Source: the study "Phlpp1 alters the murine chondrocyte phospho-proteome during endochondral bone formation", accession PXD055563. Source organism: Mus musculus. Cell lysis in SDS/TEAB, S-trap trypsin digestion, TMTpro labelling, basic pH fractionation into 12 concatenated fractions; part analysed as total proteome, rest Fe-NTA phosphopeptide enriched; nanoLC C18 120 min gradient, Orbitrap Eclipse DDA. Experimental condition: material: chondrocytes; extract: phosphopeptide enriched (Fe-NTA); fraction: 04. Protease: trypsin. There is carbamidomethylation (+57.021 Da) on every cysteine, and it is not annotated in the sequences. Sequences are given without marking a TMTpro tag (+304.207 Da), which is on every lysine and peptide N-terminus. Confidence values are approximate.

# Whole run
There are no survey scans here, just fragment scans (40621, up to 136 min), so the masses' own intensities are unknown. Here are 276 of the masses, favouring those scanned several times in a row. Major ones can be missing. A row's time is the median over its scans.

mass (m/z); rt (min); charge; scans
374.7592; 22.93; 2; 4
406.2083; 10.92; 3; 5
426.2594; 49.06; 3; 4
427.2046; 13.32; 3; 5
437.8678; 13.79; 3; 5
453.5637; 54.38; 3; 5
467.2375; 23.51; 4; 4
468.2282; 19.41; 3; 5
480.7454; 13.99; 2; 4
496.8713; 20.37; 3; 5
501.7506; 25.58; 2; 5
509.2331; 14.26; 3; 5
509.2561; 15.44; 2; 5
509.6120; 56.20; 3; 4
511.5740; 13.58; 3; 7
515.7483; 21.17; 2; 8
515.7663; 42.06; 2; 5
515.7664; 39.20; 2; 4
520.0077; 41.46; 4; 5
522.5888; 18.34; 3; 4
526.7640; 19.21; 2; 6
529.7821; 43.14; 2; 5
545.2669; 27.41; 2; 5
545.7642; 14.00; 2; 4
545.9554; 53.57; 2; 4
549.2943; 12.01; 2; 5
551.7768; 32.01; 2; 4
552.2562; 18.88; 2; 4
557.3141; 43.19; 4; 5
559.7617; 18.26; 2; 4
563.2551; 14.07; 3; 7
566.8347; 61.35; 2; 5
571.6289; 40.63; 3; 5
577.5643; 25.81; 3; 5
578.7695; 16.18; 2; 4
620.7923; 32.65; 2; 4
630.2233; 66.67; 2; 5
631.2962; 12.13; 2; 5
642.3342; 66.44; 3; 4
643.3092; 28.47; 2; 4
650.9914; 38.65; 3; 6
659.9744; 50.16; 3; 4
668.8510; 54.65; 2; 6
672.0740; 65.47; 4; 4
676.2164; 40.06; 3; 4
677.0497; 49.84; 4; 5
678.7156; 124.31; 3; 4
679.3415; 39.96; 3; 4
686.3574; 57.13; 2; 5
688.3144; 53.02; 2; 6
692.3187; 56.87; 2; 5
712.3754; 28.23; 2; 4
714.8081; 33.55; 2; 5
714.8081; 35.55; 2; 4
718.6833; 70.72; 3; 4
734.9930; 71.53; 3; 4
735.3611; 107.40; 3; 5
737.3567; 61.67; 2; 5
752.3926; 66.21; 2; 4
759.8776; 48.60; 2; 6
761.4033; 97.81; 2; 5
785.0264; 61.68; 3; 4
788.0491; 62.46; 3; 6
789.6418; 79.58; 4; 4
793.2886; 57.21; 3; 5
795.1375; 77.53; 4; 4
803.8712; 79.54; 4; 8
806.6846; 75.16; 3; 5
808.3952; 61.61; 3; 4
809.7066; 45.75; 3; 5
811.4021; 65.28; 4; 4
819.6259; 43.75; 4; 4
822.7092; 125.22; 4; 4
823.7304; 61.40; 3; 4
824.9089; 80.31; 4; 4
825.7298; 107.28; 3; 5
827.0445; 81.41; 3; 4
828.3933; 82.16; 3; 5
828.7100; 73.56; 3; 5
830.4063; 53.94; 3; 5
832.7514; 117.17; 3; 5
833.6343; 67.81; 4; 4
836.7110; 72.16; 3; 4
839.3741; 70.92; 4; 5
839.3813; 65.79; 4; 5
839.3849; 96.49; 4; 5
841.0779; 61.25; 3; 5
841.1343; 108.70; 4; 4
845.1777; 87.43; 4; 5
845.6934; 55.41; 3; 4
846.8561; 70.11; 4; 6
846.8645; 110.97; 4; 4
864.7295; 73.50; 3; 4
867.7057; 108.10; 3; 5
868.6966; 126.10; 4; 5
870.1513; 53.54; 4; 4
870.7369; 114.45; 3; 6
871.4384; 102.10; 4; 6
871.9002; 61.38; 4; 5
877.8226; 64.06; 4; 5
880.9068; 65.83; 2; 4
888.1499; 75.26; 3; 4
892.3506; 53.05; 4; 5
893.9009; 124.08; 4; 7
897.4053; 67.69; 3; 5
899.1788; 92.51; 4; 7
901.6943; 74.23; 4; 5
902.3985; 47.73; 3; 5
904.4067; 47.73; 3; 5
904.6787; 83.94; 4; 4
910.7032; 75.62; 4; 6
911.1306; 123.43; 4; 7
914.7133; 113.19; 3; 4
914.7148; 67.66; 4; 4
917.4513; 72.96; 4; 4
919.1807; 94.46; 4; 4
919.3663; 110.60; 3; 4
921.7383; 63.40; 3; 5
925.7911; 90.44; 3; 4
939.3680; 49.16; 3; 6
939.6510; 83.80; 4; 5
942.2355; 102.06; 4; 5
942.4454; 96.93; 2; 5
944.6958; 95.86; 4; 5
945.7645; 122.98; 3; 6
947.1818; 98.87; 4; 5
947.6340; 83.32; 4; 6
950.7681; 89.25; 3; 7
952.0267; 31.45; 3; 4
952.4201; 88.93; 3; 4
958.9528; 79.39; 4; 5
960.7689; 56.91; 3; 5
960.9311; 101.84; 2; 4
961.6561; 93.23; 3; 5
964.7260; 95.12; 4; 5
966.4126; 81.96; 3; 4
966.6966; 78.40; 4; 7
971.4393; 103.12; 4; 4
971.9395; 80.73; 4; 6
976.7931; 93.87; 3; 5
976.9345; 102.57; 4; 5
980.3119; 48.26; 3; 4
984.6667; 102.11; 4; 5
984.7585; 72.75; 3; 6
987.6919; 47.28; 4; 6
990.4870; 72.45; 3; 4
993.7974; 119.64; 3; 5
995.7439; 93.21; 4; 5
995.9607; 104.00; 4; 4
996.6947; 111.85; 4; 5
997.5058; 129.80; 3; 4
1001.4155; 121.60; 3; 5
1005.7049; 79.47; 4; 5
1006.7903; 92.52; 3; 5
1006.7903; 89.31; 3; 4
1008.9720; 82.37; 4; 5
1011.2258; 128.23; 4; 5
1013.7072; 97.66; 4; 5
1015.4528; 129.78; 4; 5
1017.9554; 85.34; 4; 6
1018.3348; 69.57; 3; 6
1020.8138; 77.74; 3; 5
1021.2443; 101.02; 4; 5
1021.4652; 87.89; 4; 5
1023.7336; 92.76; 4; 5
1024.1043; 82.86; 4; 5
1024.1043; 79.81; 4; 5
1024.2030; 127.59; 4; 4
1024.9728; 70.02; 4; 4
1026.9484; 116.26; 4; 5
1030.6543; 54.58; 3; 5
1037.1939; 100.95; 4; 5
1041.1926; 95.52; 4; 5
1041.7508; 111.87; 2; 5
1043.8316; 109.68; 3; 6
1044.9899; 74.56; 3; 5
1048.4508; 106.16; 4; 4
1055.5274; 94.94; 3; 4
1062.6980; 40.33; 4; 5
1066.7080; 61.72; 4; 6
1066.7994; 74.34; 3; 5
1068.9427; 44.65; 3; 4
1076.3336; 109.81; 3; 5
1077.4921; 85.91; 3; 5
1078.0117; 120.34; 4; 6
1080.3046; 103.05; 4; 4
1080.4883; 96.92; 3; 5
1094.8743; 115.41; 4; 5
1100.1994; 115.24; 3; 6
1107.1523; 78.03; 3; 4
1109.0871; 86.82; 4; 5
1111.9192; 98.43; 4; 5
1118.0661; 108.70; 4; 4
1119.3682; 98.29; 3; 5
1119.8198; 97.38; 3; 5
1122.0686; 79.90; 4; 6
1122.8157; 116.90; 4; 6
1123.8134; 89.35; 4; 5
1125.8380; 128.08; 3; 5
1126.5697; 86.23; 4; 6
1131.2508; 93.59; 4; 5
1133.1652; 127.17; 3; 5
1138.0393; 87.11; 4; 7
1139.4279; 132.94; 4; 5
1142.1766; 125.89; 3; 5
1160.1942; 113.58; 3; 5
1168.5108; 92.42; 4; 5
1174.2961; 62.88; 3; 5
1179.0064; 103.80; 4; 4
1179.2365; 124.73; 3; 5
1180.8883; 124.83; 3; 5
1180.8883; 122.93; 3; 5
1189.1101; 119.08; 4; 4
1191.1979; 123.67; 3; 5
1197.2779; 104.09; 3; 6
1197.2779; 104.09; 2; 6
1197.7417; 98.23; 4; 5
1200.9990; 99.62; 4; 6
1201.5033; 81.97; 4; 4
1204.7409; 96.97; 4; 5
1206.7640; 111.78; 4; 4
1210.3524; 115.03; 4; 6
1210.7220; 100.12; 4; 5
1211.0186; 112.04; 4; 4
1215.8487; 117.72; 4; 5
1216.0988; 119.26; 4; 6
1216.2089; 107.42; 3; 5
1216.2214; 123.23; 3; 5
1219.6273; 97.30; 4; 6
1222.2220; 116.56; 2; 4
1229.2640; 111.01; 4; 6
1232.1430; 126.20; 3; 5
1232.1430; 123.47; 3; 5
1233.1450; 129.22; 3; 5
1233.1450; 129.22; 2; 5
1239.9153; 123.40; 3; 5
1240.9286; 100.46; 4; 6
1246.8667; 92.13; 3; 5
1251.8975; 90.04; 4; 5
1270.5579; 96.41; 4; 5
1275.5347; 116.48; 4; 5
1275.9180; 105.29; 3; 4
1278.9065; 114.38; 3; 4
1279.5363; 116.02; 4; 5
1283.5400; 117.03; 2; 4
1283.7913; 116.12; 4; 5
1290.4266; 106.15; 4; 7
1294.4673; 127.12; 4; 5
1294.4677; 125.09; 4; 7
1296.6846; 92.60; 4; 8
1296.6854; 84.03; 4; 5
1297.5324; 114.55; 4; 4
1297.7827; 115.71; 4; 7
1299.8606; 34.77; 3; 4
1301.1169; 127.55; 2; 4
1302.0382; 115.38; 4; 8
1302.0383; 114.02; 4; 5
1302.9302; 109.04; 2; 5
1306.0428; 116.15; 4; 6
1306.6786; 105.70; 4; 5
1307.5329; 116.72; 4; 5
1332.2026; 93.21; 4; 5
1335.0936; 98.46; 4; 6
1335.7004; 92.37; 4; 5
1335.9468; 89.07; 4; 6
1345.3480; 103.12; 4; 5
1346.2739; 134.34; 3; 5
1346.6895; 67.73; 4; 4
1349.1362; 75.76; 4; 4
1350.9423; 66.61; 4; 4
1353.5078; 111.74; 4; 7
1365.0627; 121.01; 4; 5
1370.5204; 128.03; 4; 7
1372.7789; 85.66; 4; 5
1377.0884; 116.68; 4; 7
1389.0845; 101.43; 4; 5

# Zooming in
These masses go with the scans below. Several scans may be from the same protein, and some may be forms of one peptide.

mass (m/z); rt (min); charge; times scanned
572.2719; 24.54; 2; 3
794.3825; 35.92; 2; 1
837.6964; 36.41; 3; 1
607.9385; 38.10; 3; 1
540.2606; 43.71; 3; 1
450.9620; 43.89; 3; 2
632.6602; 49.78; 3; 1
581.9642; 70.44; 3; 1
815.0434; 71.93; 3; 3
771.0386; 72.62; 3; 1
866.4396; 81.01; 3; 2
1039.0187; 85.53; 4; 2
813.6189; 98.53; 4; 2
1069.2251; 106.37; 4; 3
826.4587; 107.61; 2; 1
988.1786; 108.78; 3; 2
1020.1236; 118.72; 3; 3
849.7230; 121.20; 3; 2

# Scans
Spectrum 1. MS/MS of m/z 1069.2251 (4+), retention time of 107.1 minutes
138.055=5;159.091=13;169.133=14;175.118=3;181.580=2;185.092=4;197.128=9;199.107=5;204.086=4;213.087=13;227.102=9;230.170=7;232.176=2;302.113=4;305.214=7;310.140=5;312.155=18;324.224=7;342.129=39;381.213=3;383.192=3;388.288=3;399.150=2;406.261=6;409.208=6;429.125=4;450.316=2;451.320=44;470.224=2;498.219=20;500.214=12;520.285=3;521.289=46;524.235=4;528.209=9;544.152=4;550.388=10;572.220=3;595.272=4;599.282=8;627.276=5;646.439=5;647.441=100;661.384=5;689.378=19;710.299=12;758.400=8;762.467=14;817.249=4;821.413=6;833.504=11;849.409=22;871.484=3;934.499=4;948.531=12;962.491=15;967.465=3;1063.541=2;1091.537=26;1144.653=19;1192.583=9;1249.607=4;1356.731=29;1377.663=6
ID: TDPACLETGQDS[Phospho]EDDSGEPEDWVPDPVDADPVK (55%); TDPACLETGQDSEDDS[Phospho]GEPEDWVPDPVDADPVK (40%)
What each peak is for the first candidate:
y3 647.441
b2 521.289
y1 451.320
internal PED 342.129
y10 1356.731
b7 1091.537
b5 849.409
internal PVDAD 498.219
b4 689.378
y8 1144.653
internal VPD 312.155
b6 962.491
internal VP-28 169.133
y4 762.467
internal DP 213.087
imm W 159.091
y6 948.531
y5 833.504
y2 550.388
internal PEDW 528.209
internal VP 197.128
internal EP 227.102
b8 1192.583
y3^2 324.224
tag ion 305.214
b1 406.261
b10 1377.663
internal VPDP 409.208
a5 821.413
internal PDP 310.140
internal EP-28 199.107
internal PEDWV 627.276
a4 661.384
internal PDPVD 524.235
internal PDPVDA 595.272
b9 1249.607
internal DP-28 185.092
a6 934.499
internal DW 302.113
internal PVDA 383.192
internal DADP 399.150
a7 1063.541

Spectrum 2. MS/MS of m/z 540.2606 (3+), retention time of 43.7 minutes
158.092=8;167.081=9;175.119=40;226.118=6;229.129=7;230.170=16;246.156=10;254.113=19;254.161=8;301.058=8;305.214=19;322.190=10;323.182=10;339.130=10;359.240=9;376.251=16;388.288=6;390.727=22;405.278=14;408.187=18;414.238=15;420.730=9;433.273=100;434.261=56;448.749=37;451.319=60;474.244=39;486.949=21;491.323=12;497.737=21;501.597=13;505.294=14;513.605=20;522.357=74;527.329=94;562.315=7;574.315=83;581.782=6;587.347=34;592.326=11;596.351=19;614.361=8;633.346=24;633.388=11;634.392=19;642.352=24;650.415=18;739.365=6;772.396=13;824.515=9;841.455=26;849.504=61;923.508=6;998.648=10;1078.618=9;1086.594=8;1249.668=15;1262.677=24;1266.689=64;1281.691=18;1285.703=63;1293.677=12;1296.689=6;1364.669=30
ID: AES[Phospho]PRS[Phospho]PALAR (99%)
What each peak is:
y5 527.329
b3-98 574.315
y8-98 849.504
y1 175.119
y8^2 474.244
b6-98^2 497.737
y6-98 596.351
tag ion 305.214
b1 376.251
b5-98^2 414.238
b2 505.294
y2 246.156
y3 359.240
y1-17 158.092
y2-17 229.129
b8-98^2 581.782

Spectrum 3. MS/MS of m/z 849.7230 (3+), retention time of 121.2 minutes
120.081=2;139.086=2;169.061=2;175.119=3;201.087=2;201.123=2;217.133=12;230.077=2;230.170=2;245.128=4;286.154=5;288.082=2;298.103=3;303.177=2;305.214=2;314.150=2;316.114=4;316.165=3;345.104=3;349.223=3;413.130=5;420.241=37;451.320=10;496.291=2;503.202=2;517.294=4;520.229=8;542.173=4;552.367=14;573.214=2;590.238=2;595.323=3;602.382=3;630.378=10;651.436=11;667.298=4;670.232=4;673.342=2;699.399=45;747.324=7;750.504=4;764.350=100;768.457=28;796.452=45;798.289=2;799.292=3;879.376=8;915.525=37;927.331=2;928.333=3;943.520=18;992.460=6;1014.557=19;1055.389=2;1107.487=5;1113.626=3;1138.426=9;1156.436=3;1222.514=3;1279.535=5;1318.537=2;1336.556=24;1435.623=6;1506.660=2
ID: DPLS[Phospho]PFAVGGDDLDPFGCQR (99%)
What each peak is:
y6 764.350
b4-98 699.399
b5-98 796.452
b1 420.241
y12 1336.556
b7-98 1014.557
b6-98 943.520
internal PF-28 217.133
b3 630.378
y4 520.229
y7 879.376
y6-17 747.324
y8 992.460
y13 1435.623
y11 1279.535
y9 1107.487
y2-17 286.154
y5 667.298
b2 517.294
internal PF 245.128
b8-98 1113.626
y1 175.119
internal PFA 316.165
a3 602.382
y10 1222.514
internal GGDD 345.104
y14 1506.660
imm F 120.081
y2 303.177
tag ion 305.214
internal GGD 230.077
y12-18 1318.537
internal PFGCQ 590.238
y4-17 503.202
internal GDD 288.082

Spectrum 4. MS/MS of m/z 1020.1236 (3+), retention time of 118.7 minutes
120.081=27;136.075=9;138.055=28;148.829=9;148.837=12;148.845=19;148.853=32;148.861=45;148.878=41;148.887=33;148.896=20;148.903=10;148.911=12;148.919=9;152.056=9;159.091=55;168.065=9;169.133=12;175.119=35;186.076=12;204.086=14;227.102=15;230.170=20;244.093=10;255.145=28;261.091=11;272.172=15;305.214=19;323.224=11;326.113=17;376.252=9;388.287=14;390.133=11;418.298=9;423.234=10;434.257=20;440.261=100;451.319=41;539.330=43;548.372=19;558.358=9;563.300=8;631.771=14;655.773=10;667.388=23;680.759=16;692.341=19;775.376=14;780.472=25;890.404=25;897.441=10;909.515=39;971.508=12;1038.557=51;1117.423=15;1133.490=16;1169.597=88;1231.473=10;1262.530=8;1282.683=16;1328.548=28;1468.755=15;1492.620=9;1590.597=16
ID: EEET[Phospho]DENETEWLMEEIQVPAPR (99%)
What each peak is:
y4 440.261
y10 1169.597
imm W 159.091
y9 1038.557
y5 539.330
y8 909.515
y1 175.119
y2-17 255.145
y7 780.472
b5-98 890.404
y6 667.388
b1 434.257
b3 692.341
tag ion 305.214
y11 1282.683
b10 1590.597
b7-98 1133.490
b6 1117.423
y12 1468.755
y2 272.172
b4-98 775.376
internal ME 261.091
internal MEE 390.133
y4-17 423.234
b7 1231.473
internal EN 244.093
b10-98 1492.620
b2 563.300
b8-98 1262.530

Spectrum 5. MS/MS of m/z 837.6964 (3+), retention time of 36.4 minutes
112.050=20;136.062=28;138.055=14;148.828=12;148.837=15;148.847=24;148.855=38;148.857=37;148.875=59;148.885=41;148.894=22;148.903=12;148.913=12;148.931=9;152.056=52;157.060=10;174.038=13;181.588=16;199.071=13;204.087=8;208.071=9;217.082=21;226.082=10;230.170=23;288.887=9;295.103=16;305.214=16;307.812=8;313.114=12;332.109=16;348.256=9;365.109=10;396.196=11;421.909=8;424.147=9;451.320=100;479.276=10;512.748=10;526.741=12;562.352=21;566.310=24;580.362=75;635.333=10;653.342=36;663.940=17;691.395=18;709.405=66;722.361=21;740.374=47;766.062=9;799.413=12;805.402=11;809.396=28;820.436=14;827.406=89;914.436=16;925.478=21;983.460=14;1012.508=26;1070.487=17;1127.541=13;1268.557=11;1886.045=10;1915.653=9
ID: SSSSSSSS[Phospho]SSEDSSEEEK (55%); SSSSSSSSS[Phospho]SEDSSEEEK (25%); SSSSSSSSSS[Phospho]EDSSEEEK (15%)
What each peak is for the first candidate:
y1 451.320
b6 827.406
y2 580.362
y3 709.405
b5 740.374
b4 653.342
b6-18 809.396
y6 1012.508
b3 566.310
internal SE 217.082
b5-18 722.361
y2-18 562.352
y5 925.478
y3-18 691.395
b9-98 1070.487
b7 914.436
internal SED 332.109
tag ion 305.214
b8-98 983.460
y4-18 820.436
internal SE-18 199.071
y7 1127.541
a6 799.413
b4-18 635.333
b2 479.276

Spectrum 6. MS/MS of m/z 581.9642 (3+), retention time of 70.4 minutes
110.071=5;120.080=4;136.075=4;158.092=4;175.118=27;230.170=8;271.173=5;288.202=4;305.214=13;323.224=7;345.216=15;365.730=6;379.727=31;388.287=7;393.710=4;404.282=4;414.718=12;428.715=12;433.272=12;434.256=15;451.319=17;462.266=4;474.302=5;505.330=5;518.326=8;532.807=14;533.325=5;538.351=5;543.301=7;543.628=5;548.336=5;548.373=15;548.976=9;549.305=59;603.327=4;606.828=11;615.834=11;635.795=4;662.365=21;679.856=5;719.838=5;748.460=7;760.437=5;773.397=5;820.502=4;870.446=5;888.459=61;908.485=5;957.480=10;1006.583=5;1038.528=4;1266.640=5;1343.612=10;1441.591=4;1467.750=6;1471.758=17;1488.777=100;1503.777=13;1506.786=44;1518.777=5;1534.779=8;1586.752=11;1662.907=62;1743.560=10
ID: EVRS[Phospho]PEGMVSLR (99%)
What each peak is:
y8 888.459
p-98^3 549.305
b4-98^2 379.727
y1 175.118
y6 662.365
b1 434.256
b3^2 345.216
tag ion 305.214
b4^2 428.715
y11-98^2 606.828
y9-98 957.480
b10-98^2 679.856
b2 533.325
y2-17 271.173
y8-18 870.446
y7-18 773.397
a2 505.330
y4 474.302
b10-18^2 719.838
b8^2 635.795
y2 288.202
y1-17 158.092

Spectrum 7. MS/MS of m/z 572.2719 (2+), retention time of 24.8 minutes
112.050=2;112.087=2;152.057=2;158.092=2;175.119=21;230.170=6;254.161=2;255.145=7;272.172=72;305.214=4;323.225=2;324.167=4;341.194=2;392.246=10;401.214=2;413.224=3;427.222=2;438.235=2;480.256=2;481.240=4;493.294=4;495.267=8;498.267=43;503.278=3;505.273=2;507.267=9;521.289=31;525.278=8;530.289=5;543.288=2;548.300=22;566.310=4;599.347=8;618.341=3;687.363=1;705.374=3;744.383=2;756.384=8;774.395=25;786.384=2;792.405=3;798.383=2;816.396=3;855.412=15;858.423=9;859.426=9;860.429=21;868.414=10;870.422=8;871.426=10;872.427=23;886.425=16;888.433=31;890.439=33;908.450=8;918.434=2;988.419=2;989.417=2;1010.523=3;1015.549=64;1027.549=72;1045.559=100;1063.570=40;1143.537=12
ID: SEPSS[Phospho]PR (99%)
What each peak is:
y2 272.172
b2 521.289
b5-98 774.395
y1 175.119
p 1143.537
b1 392.246
y5-98 525.278
y2-17 255.145
tag ion 305.214
a2 493.294
b2-18 503.278
b3 618.341
b4 705.374
y1-17 158.092
y2-18 254.161
imm R-17 112.087
y3-98 341.194
b4-18 687.363

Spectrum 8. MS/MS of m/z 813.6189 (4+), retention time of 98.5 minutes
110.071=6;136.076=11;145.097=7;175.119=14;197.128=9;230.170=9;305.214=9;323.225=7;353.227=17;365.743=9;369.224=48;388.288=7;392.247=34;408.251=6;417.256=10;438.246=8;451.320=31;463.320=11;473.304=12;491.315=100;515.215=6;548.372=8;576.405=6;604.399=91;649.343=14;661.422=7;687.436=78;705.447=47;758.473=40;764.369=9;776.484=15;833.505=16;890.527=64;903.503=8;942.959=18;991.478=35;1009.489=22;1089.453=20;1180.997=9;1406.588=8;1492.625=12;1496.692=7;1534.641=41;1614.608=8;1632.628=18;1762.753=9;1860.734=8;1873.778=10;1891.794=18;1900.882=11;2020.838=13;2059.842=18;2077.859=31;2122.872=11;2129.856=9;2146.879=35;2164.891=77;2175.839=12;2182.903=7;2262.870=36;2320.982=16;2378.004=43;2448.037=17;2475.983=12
ID: SVLTDCVDTDSY[Phospho]TLY[Phospho]HLLEDSALR with an M+1 precursor (25%); SVLTDCVDTDSYTLY[Phospho]HLLEDS[Phospho]ALR with an M+1 precursor (15%)
What each peak is for the first candidate:
b2 491.315
b3 604.399
b4-18 687.436
b4 705.447
b1 392.247
b17 2448.037
y1 175.119
b2-18 473.304
a2 463.320
imm Y 136.076
tag ion 305.214
imm H 110.071
a3 576.405

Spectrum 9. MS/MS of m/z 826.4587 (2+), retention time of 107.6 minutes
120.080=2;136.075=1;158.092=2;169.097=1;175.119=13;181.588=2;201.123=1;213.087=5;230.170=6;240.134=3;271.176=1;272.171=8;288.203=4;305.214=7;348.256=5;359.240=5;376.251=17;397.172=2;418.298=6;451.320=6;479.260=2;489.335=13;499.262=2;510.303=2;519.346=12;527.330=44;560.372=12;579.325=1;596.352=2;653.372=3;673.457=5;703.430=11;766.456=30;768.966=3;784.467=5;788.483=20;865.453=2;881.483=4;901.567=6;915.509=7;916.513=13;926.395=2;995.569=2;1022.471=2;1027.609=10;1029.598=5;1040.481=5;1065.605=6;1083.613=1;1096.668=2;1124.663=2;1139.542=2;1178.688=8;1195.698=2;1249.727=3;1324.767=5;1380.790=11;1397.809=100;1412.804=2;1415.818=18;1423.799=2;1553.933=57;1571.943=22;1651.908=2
ID: ALALDLGS[Phospho]PAALR (99%)
What each peak is:
y5 527.330
y8-98 766.456
b5 788.483
b1 376.251
b2 489.335
y1 175.119
b3 560.372
b8-98 1027.609
y12-98 1178.688
tag ion 305.214
b6 901.567
y11-98 1065.605
a1 348.256
b4 673.457
y3 359.240
y9-98 881.483
y2 288.203
y7-98 653.372
internal PAA 240.134
y5-17 510.303
b10-98 1195.698
b9-98 1124.663
y6-98 596.352
p 1651.908
y1-17 158.092
y2-17 271.176

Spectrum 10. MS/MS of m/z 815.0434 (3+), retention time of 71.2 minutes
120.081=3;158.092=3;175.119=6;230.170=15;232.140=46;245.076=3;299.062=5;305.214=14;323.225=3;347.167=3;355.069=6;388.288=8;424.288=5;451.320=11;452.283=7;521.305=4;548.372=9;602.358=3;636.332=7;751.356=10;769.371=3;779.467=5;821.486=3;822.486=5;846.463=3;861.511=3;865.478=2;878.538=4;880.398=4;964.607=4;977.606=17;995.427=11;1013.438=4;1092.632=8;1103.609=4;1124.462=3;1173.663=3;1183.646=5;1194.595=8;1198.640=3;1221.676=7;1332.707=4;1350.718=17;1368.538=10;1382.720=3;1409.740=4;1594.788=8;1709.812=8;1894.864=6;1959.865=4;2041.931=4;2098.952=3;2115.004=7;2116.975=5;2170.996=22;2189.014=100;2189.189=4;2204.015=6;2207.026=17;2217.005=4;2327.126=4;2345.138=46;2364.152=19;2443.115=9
ID: FS[Phospho]DDEDEEDVVKDGR (99%)
What each peak is:
y2 232.140
y9 1350.718
y6 977.606
tag ion 305.214
b6-98 995.427
b9-98 1368.538
b4-98 751.356
p 2443.115
y12 1709.812
y11 1594.788
y7 1092.632
b1 452.283
b3-98 636.332
y8 1221.676
y1 175.119
y4 779.467
a1 424.288
y5 878.538
b5-98 880.398
y9-18 1332.707
b2-98 521.305
y3 347.167
y5-17 861.511
b7-98 1124.462
imm F 120.081
y1-17 158.092

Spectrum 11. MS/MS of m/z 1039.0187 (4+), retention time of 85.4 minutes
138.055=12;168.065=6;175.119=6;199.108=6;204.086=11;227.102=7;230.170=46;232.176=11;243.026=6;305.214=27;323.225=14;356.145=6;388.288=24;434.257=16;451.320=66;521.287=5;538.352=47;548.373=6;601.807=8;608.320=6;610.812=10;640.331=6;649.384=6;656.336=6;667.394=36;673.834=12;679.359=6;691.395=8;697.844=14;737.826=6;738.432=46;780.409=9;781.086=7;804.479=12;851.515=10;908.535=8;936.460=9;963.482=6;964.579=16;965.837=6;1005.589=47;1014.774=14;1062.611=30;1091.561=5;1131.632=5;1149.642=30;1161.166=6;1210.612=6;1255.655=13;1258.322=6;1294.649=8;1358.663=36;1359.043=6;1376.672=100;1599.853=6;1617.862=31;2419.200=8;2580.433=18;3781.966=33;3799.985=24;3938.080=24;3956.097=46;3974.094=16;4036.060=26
ID: ESSATS[Phospho]SQRSS[Phospho]PYGTLKPEEISGPGLAESK (40%); ESSATSS[Phospho]QRSS[Phospho]PYGTLKPEEISGPGLAESK (25%); ESSATS[Phospho]SQRS[Phospho]SPYGTLKPEEISGPGLAESK (10%); ESSATSS[Phospho]QRS[Phospho]SPYGTLKPEEISGPGLAESK (5%)
What each peak is for the first candidate:
y1 451.320
y7 1005.589
y2 538.352
y4 738.432
y3 667.394
y13 1617.862
y9 1149.642
y8 1062.611
tag ion 305.214
internal PYGTLK 964.579
b1 434.257
y5 851.515
b9-98^2 610.812
b7-98 936.460
b5 780.409
y6 908.535
y17^2 1161.166
internal PEE 356.145
b3 608.320
b11-98^2 737.826
y13-18 1599.853
y3-18 649.384
b4 679.359
b2 521.287
y9-18 1131.632

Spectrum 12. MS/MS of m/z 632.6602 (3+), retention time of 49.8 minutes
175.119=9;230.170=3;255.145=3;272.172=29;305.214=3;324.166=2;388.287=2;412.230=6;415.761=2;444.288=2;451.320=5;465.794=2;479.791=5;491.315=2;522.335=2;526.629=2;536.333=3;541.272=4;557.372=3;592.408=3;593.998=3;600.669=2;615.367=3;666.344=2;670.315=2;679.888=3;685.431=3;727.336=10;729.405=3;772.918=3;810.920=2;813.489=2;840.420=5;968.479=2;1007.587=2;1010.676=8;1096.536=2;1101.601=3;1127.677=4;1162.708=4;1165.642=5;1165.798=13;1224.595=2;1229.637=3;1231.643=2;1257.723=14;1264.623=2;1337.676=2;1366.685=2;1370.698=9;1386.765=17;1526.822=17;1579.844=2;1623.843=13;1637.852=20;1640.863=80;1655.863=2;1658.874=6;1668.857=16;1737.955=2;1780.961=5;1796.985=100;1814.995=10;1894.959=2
ID: RIQQQLGEEAS[Phospho]PR (99%)
What each peak is:
y2 272.172
b9 1386.765
b11-98 1526.822
b8 1257.723
y7-98 727.336
y1 175.119
y4-98 412.230
b5^2 479.791
y8-98 840.420
y5-98 541.272
b2-17 557.372
b10^2 729.405
b6^2 536.333
tag ion 305.214
y2-17 255.145
b3-17 685.431
y9-98 968.479
y12-98 1337.676
y10-98 1096.536
y6-98 670.315
b4-17 813.489
y11-98 1224.595
b4^2 415.761

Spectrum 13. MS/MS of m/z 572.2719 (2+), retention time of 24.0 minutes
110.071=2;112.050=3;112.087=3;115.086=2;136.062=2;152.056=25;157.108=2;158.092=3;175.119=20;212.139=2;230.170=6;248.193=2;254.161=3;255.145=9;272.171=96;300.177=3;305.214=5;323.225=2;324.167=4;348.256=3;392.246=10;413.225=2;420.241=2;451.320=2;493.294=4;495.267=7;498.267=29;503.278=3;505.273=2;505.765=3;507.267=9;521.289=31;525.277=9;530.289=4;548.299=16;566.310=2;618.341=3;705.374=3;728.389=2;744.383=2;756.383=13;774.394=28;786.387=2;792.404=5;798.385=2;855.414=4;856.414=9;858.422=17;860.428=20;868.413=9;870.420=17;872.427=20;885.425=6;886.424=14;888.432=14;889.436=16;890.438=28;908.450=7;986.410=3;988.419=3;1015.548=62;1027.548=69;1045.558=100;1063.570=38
The same precursor as scan 7. The peaks in common include scan 7's b1, b2, b3, b4, y1 and y2.
ID: SEPSS[Phospho]PR (99%)
What each peak is:
y2 272.171
b2 521.289
b5-98 774.394
y1 175.119
b1 392.246
y5-98 525.277
y2-17 255.145
tag ion 305.214
a2 493.294
y2-18 254.161
b3 618.341
b2-18 503.278
b4 705.374
imm R-17 112.087
y1-17 158.092
y1-18 157.108

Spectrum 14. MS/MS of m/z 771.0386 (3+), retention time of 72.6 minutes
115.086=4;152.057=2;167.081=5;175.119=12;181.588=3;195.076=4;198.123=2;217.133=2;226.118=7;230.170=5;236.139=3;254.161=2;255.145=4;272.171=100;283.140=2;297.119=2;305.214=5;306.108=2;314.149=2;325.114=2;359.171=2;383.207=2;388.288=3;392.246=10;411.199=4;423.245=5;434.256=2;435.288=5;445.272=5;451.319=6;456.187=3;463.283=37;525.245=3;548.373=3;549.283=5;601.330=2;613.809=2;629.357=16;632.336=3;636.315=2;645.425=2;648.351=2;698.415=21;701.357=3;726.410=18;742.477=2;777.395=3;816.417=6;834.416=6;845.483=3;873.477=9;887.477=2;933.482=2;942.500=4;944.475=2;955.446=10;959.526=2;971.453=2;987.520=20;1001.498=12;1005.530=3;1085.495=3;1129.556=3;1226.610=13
ID: SAPS[Phospho]PFNPQGQSQITDPR (99%)
What each peak is:
y2 272.171
b2 463.283
b7-98 987.520
b5-98 726.410
b4-98 629.357
y11 1226.610
y1 175.119
y9 1001.498
b1 392.246
b6-98 873.477
internal PQ 226.118
y7 816.417
tag ion 305.214
b2-18 445.272
a2 435.288
internal PQGQ 411.199
y2-17 255.145
b7 1085.495
y10 1129.556
b6 971.453
y2-18 254.161
internal PQ-28 198.123
internal PQG 283.140
internal PFN 359.171
y8 944.475
y11^2 613.809
y5 601.330

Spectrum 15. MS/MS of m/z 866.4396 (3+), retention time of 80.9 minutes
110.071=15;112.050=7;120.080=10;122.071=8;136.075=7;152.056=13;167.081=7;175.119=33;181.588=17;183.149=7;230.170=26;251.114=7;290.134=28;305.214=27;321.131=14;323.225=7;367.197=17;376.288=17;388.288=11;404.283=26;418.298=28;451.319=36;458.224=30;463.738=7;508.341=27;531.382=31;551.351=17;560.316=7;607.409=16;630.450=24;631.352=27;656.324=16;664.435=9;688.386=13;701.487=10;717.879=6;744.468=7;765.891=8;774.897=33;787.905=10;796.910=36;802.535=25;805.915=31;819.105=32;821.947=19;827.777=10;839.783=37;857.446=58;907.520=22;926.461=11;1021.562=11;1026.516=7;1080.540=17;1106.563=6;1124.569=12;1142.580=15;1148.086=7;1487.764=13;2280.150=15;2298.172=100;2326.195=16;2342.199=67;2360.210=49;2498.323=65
ID: VFLQDNPTRPTS[Phospho]PEAGNTLR (98%)
What each peak is:
y8 857.446
y15-98^2 796.910
y1 175.119
y6 631.352
tag ion 305.214
b1 404.283
b5 907.520
b12-98^2 821.947
b2 551.351
a1 376.288
b9^2 688.386
y11-98 1124.569
b6 1021.562
y9-98 926.461
imm F 120.080
b3 664.435
y5 560.316
y9-98^2 463.738
b18-98^2 1106.563

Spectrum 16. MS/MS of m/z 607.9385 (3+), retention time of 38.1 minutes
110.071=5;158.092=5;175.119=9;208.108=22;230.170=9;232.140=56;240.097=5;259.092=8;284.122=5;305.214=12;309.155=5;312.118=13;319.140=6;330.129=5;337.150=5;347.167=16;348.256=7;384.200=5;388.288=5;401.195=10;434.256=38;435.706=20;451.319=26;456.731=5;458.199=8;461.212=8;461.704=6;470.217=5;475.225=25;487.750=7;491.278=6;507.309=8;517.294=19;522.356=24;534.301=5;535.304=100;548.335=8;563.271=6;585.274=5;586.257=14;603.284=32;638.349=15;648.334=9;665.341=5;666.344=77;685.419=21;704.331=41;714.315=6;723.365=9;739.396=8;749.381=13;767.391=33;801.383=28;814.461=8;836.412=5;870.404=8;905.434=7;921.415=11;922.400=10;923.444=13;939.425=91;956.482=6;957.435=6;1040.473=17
ID: ETMTSS[Phospho]PTQQDGR (95%)
What each peak is:
b2 535.304
b3 666.344
y2 232.140
y6 704.331
b1 434.256
b4 767.391
y5 603.284
y7 801.383
y4 475.225
y8-98^2 435.706
b2-18 517.294
y3 347.167
a3 638.349
y5-17 586.257
b6-98 923.444
b4-18 749.381
tag ion 305.214
y7^2 401.195
b3-18 648.334
y1 175.119
y8-98 870.404
a2 507.309
y4-17 458.199
a4 739.396
y9-98 957.435
y5-18 585.274
y1-17 158.092
b5-18 836.412

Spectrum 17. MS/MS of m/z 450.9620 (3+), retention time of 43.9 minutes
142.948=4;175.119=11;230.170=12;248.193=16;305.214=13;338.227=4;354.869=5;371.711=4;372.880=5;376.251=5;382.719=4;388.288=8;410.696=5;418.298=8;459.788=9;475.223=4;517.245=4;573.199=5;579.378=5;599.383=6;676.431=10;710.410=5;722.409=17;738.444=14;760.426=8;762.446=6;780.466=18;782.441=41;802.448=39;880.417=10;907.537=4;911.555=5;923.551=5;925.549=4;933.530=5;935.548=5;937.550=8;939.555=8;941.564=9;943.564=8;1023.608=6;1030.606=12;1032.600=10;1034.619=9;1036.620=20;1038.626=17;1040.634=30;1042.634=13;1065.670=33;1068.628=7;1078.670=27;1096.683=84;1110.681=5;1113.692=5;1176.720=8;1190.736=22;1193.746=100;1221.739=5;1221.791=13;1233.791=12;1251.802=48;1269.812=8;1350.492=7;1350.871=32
ID: ITRPGAK (90%)
What each peak is:
p 1350.871
tag ion 305.214
y4 676.431
b1 418.298
y3 579.378
b3^2 338.227

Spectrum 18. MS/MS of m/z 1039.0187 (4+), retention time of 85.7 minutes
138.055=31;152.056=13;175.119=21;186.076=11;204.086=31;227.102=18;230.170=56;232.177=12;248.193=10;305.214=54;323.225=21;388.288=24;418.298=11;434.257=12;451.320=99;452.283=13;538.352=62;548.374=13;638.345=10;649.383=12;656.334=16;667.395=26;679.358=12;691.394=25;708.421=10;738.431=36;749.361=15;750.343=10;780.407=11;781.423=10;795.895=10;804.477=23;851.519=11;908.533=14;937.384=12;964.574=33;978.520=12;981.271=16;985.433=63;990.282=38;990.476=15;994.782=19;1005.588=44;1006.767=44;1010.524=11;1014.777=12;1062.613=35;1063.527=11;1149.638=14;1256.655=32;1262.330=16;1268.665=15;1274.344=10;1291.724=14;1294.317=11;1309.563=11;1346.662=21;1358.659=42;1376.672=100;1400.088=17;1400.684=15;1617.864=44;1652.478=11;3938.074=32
ID: ESSATS[Phospho]SQRSS[Phospho]PYGTLKPEEISGPGLAESK (30%); ESSATSS[Phospho]QRSS[Phospho]PYGTLKPEEISGPGLAESK (15%); ESSATS[Phospho]SQRS[Phospho]SPYGTLKPEEISGPGLAESK (5%); ESSATS[Phospho]S[Phospho]QRSSPYGTLKPEEISGPGLAESK (5%)
What each peak is for the first candidate:
y1 451.320
y2 538.352
tag ion 305.214
y7 1005.588
y13 1617.864
y4 738.431
y8 1062.613
internal PYGTLK 964.574
y3 667.395
y6 908.533
y9 1149.638
y3-18 649.383
b1 434.257
b4 679.358
y5 851.519
b5 780.407

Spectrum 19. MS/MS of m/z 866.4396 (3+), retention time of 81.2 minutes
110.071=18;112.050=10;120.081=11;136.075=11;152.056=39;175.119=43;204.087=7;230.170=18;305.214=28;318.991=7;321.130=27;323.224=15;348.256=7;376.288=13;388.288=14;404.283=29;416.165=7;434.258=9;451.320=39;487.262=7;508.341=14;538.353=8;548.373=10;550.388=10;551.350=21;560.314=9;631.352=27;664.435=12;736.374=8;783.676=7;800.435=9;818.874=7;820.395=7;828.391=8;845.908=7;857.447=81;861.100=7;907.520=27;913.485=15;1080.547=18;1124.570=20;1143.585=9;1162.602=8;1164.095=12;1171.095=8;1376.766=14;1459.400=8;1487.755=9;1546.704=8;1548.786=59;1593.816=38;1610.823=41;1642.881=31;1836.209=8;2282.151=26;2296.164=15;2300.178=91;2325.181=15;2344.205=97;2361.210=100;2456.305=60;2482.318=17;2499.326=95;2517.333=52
Same precursor as scan 15 and at about the same time. Recurring here: that scan's b1, b2, b3, b5, y1, y5, y6 and y8.
ID: VFLQDNPTRPTS[Phospho]PEAGNTLR (80%); VFLQDNPTRPT[Phospho]SPEAGNTLR (5%)
What each peak is for the first candidate:
y8 857.447
y1 175.119
b12-98 1642.881
b1 404.283
tag ion 305.214
y6 631.352
b5 907.520
b2 551.350
y11-98 1124.570
a1 376.288
b3 664.435
imm F 120.081
y5 560.314

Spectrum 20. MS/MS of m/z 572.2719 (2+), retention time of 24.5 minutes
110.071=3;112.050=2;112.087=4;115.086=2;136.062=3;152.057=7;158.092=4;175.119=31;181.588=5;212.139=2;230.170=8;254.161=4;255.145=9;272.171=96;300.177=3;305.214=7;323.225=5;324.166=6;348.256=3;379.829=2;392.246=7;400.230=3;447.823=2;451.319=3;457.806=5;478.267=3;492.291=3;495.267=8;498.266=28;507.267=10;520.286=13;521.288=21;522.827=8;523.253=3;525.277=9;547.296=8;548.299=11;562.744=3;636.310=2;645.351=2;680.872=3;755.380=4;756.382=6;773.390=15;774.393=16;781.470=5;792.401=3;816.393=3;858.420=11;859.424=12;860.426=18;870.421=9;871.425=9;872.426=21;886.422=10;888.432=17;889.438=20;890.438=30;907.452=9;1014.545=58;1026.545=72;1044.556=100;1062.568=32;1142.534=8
Same precursor as scan 7 and at about the same time. Recurring here: scan 7's b1, b2, y1 and y2.
ID: SEPSS[Phospho]PR (90%)
What each peak is:
y2 272.171
y1 175.119
b2 521.288
b5-98 774.393
y5-98 525.277
y2-17 255.145
tag ion 305.214
b1 392.246
y1-17 158.092
imm R-17 112.087
y2-18 254.161

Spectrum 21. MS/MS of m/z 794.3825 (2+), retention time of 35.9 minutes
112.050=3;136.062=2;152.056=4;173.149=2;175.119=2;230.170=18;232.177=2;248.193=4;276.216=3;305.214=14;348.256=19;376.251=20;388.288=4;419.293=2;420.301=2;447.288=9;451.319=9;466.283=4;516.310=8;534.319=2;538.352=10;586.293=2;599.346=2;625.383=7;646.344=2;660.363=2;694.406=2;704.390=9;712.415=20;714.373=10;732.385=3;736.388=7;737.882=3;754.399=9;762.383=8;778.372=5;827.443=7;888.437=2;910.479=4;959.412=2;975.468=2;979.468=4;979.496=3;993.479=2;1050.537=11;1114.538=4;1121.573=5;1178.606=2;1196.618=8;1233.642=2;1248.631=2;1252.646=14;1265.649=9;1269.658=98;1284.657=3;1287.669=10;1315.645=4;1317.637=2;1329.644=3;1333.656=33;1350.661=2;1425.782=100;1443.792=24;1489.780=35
ID: AAS[Phospho]M[Oxidation]DSSSK (99%)
What each peak is:
b1 376.251
y4 712.415
a1 348.256
tag ion 305.214
y2 538.352
y1 451.319
b2 447.288
p-64^2 762.383
b3-98 516.310
y5 827.443
y3 625.383
b5-98 778.372
y8-98 1114.538
y6-64 910.479
y4-18 694.406
a2 419.293
a3 586.293

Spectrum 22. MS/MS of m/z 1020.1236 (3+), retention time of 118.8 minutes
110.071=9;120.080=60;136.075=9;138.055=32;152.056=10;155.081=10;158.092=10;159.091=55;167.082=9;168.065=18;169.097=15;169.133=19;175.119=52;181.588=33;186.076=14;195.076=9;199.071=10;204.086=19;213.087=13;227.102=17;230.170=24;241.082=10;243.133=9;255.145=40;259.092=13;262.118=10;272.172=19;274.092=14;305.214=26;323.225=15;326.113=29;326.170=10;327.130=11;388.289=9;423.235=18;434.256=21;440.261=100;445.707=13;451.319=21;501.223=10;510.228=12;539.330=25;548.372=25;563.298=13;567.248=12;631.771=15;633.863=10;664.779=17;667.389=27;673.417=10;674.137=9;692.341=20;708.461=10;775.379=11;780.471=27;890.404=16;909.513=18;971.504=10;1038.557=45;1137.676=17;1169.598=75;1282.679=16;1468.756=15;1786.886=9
Same precursor as scan 4 and at about the same time. Recurring here: that scan's y5, y6, y7, y8, y9, y10, y11 and y12.
ID: EEET[Phospho]DENETEWLMEEIQVPAPR (99%)
What each peak is:
y4 440.261
y10 1169.598
imm W 159.091
y1 175.119
y9 1038.557
y2-17 255.145
y6 667.389
y7 780.471
tag ion 305.214
y5 539.330
b1 434.256
b3 692.341
y2 272.172
y4-17 423.235
y8 909.513
y11 1282.679
b5-98 890.404
y12 1468.756
internal PA 169.097
b2 563.298
internal EE 259.092
b4-98 775.379
y1-17 158.092
internal EE-18 241.082
internal EI 243.133

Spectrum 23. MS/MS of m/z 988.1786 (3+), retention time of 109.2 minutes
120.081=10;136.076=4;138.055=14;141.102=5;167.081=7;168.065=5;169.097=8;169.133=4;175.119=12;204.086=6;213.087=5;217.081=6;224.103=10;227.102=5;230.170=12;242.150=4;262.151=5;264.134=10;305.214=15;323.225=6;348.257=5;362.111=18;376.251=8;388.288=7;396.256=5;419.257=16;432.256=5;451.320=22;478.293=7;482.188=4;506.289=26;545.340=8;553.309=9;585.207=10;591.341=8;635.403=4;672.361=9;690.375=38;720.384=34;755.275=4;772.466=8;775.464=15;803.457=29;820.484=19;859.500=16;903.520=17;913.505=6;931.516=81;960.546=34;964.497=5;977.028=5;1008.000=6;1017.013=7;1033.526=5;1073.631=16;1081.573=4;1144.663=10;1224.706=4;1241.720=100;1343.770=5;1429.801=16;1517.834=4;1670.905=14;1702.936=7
ID: NSPSLQPPS[Phospho]PGSSTPALTSGGILGLSR (95%)
What each peak is:
y13 1241.720
b6 931.516
b4 690.375
y10 960.546
b5 803.457
b2 506.289
internal PPS[Phospho] 362.111
a6 903.520
y9 859.500
b1 419.257
y15 1429.801
y11 1073.631
tag ion 305.214
a5 775.464
y18 1670.905
y1 175.119
y12 1144.663
b4-18 672.361
internal PA 169.097
y8 772.466
y5 545.340
a2 478.293
y21-17^2 1008.000
b6-18 913.505
y2 262.151
internal PA-28 141.102
y4 432.256
internal LQ 242.150

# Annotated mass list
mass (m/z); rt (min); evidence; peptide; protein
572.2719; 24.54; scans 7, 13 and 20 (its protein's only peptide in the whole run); SEPSS[Phospho]PR; Zfpm2 (rests on one peptide)
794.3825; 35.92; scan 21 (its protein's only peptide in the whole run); AAS[Phospho]M[Oxidation]DSSSK; Foxo4 (rests on one peptide)
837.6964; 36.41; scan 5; SSSSSSSS[Phospho]SSEDSSEEEK (site uncertain); Nolc1
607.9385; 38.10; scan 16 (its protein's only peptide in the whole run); ETMTSS[Phospho]PTQQDGR; Cep250 (rests on one peptide)
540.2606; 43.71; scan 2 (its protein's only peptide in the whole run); AES[Phospho]PRS[Phospho]PALAR; Kif18b (rests on one peptide)
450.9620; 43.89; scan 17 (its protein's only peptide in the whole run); ITRPGAK; Dnajb11 (rests on one peptide)
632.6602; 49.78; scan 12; RIQQQLGEEAS[Phospho]PR; Arhgef40
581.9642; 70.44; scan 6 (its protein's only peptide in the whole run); EVRS[Phospho]PEGMVSLR; Nol6 (rests on one peptide)
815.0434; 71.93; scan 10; FS[Phospho]DDEDEEDVVKDGR; Prrc2b
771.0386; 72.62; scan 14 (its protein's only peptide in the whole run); SAPS[Phospho]PFNPQGQSQITDPR; Runx2 (rests on one peptide)
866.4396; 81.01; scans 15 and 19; VFLQDNPTRPTS[Phospho]PEAGNTLR; Anapc2
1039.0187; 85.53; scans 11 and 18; ESSATS[Phospho]SQRSS[Phospho]PYGTLKPEEISGPGLAESK (only a guess); Prrc2b, if the peptide is right
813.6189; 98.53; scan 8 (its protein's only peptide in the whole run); SVLTDCVDTDSY[Phospho]TLY[Phospho]HLLEDSALR with an M+1 precursor (only a guess); Hlcs, if the peptide is right (rests on one peptide)
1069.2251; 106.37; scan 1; TDPACLETGQDS[Phospho]EDDSGEPEDWVPDPVDADPVK (site uncertain); Anapc2
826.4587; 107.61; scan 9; ALALDLGS[Phospho]PAALR; Arhgef40
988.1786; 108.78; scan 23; NSPSLQPPS[Phospho]PGSSTPALTSGGILGLSR; Arhgef40
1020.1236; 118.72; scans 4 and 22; EEET[Phospho]DENETEWLMEEIQVPAPR; Igf2r
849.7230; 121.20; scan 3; DPLS[Phospho]PFAVGGDDLDPFGCQR; Psmf1

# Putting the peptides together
- Scans 1, 15 and 19: 2 peptides of Anaphase-promoting complex subunit 2 (Anapc2, Q8BZQ7). These scans cover residues 318-337 and 474-506 of its 837 residues.
- Scans 9, 12 and 23: 3 peptides of Rho guanine nucleotide exchange factor 40 (Arhgef40, Q3UPH7). These scans cover residues 922-934, 949-961 and 1477-1503 of its 1517 residues.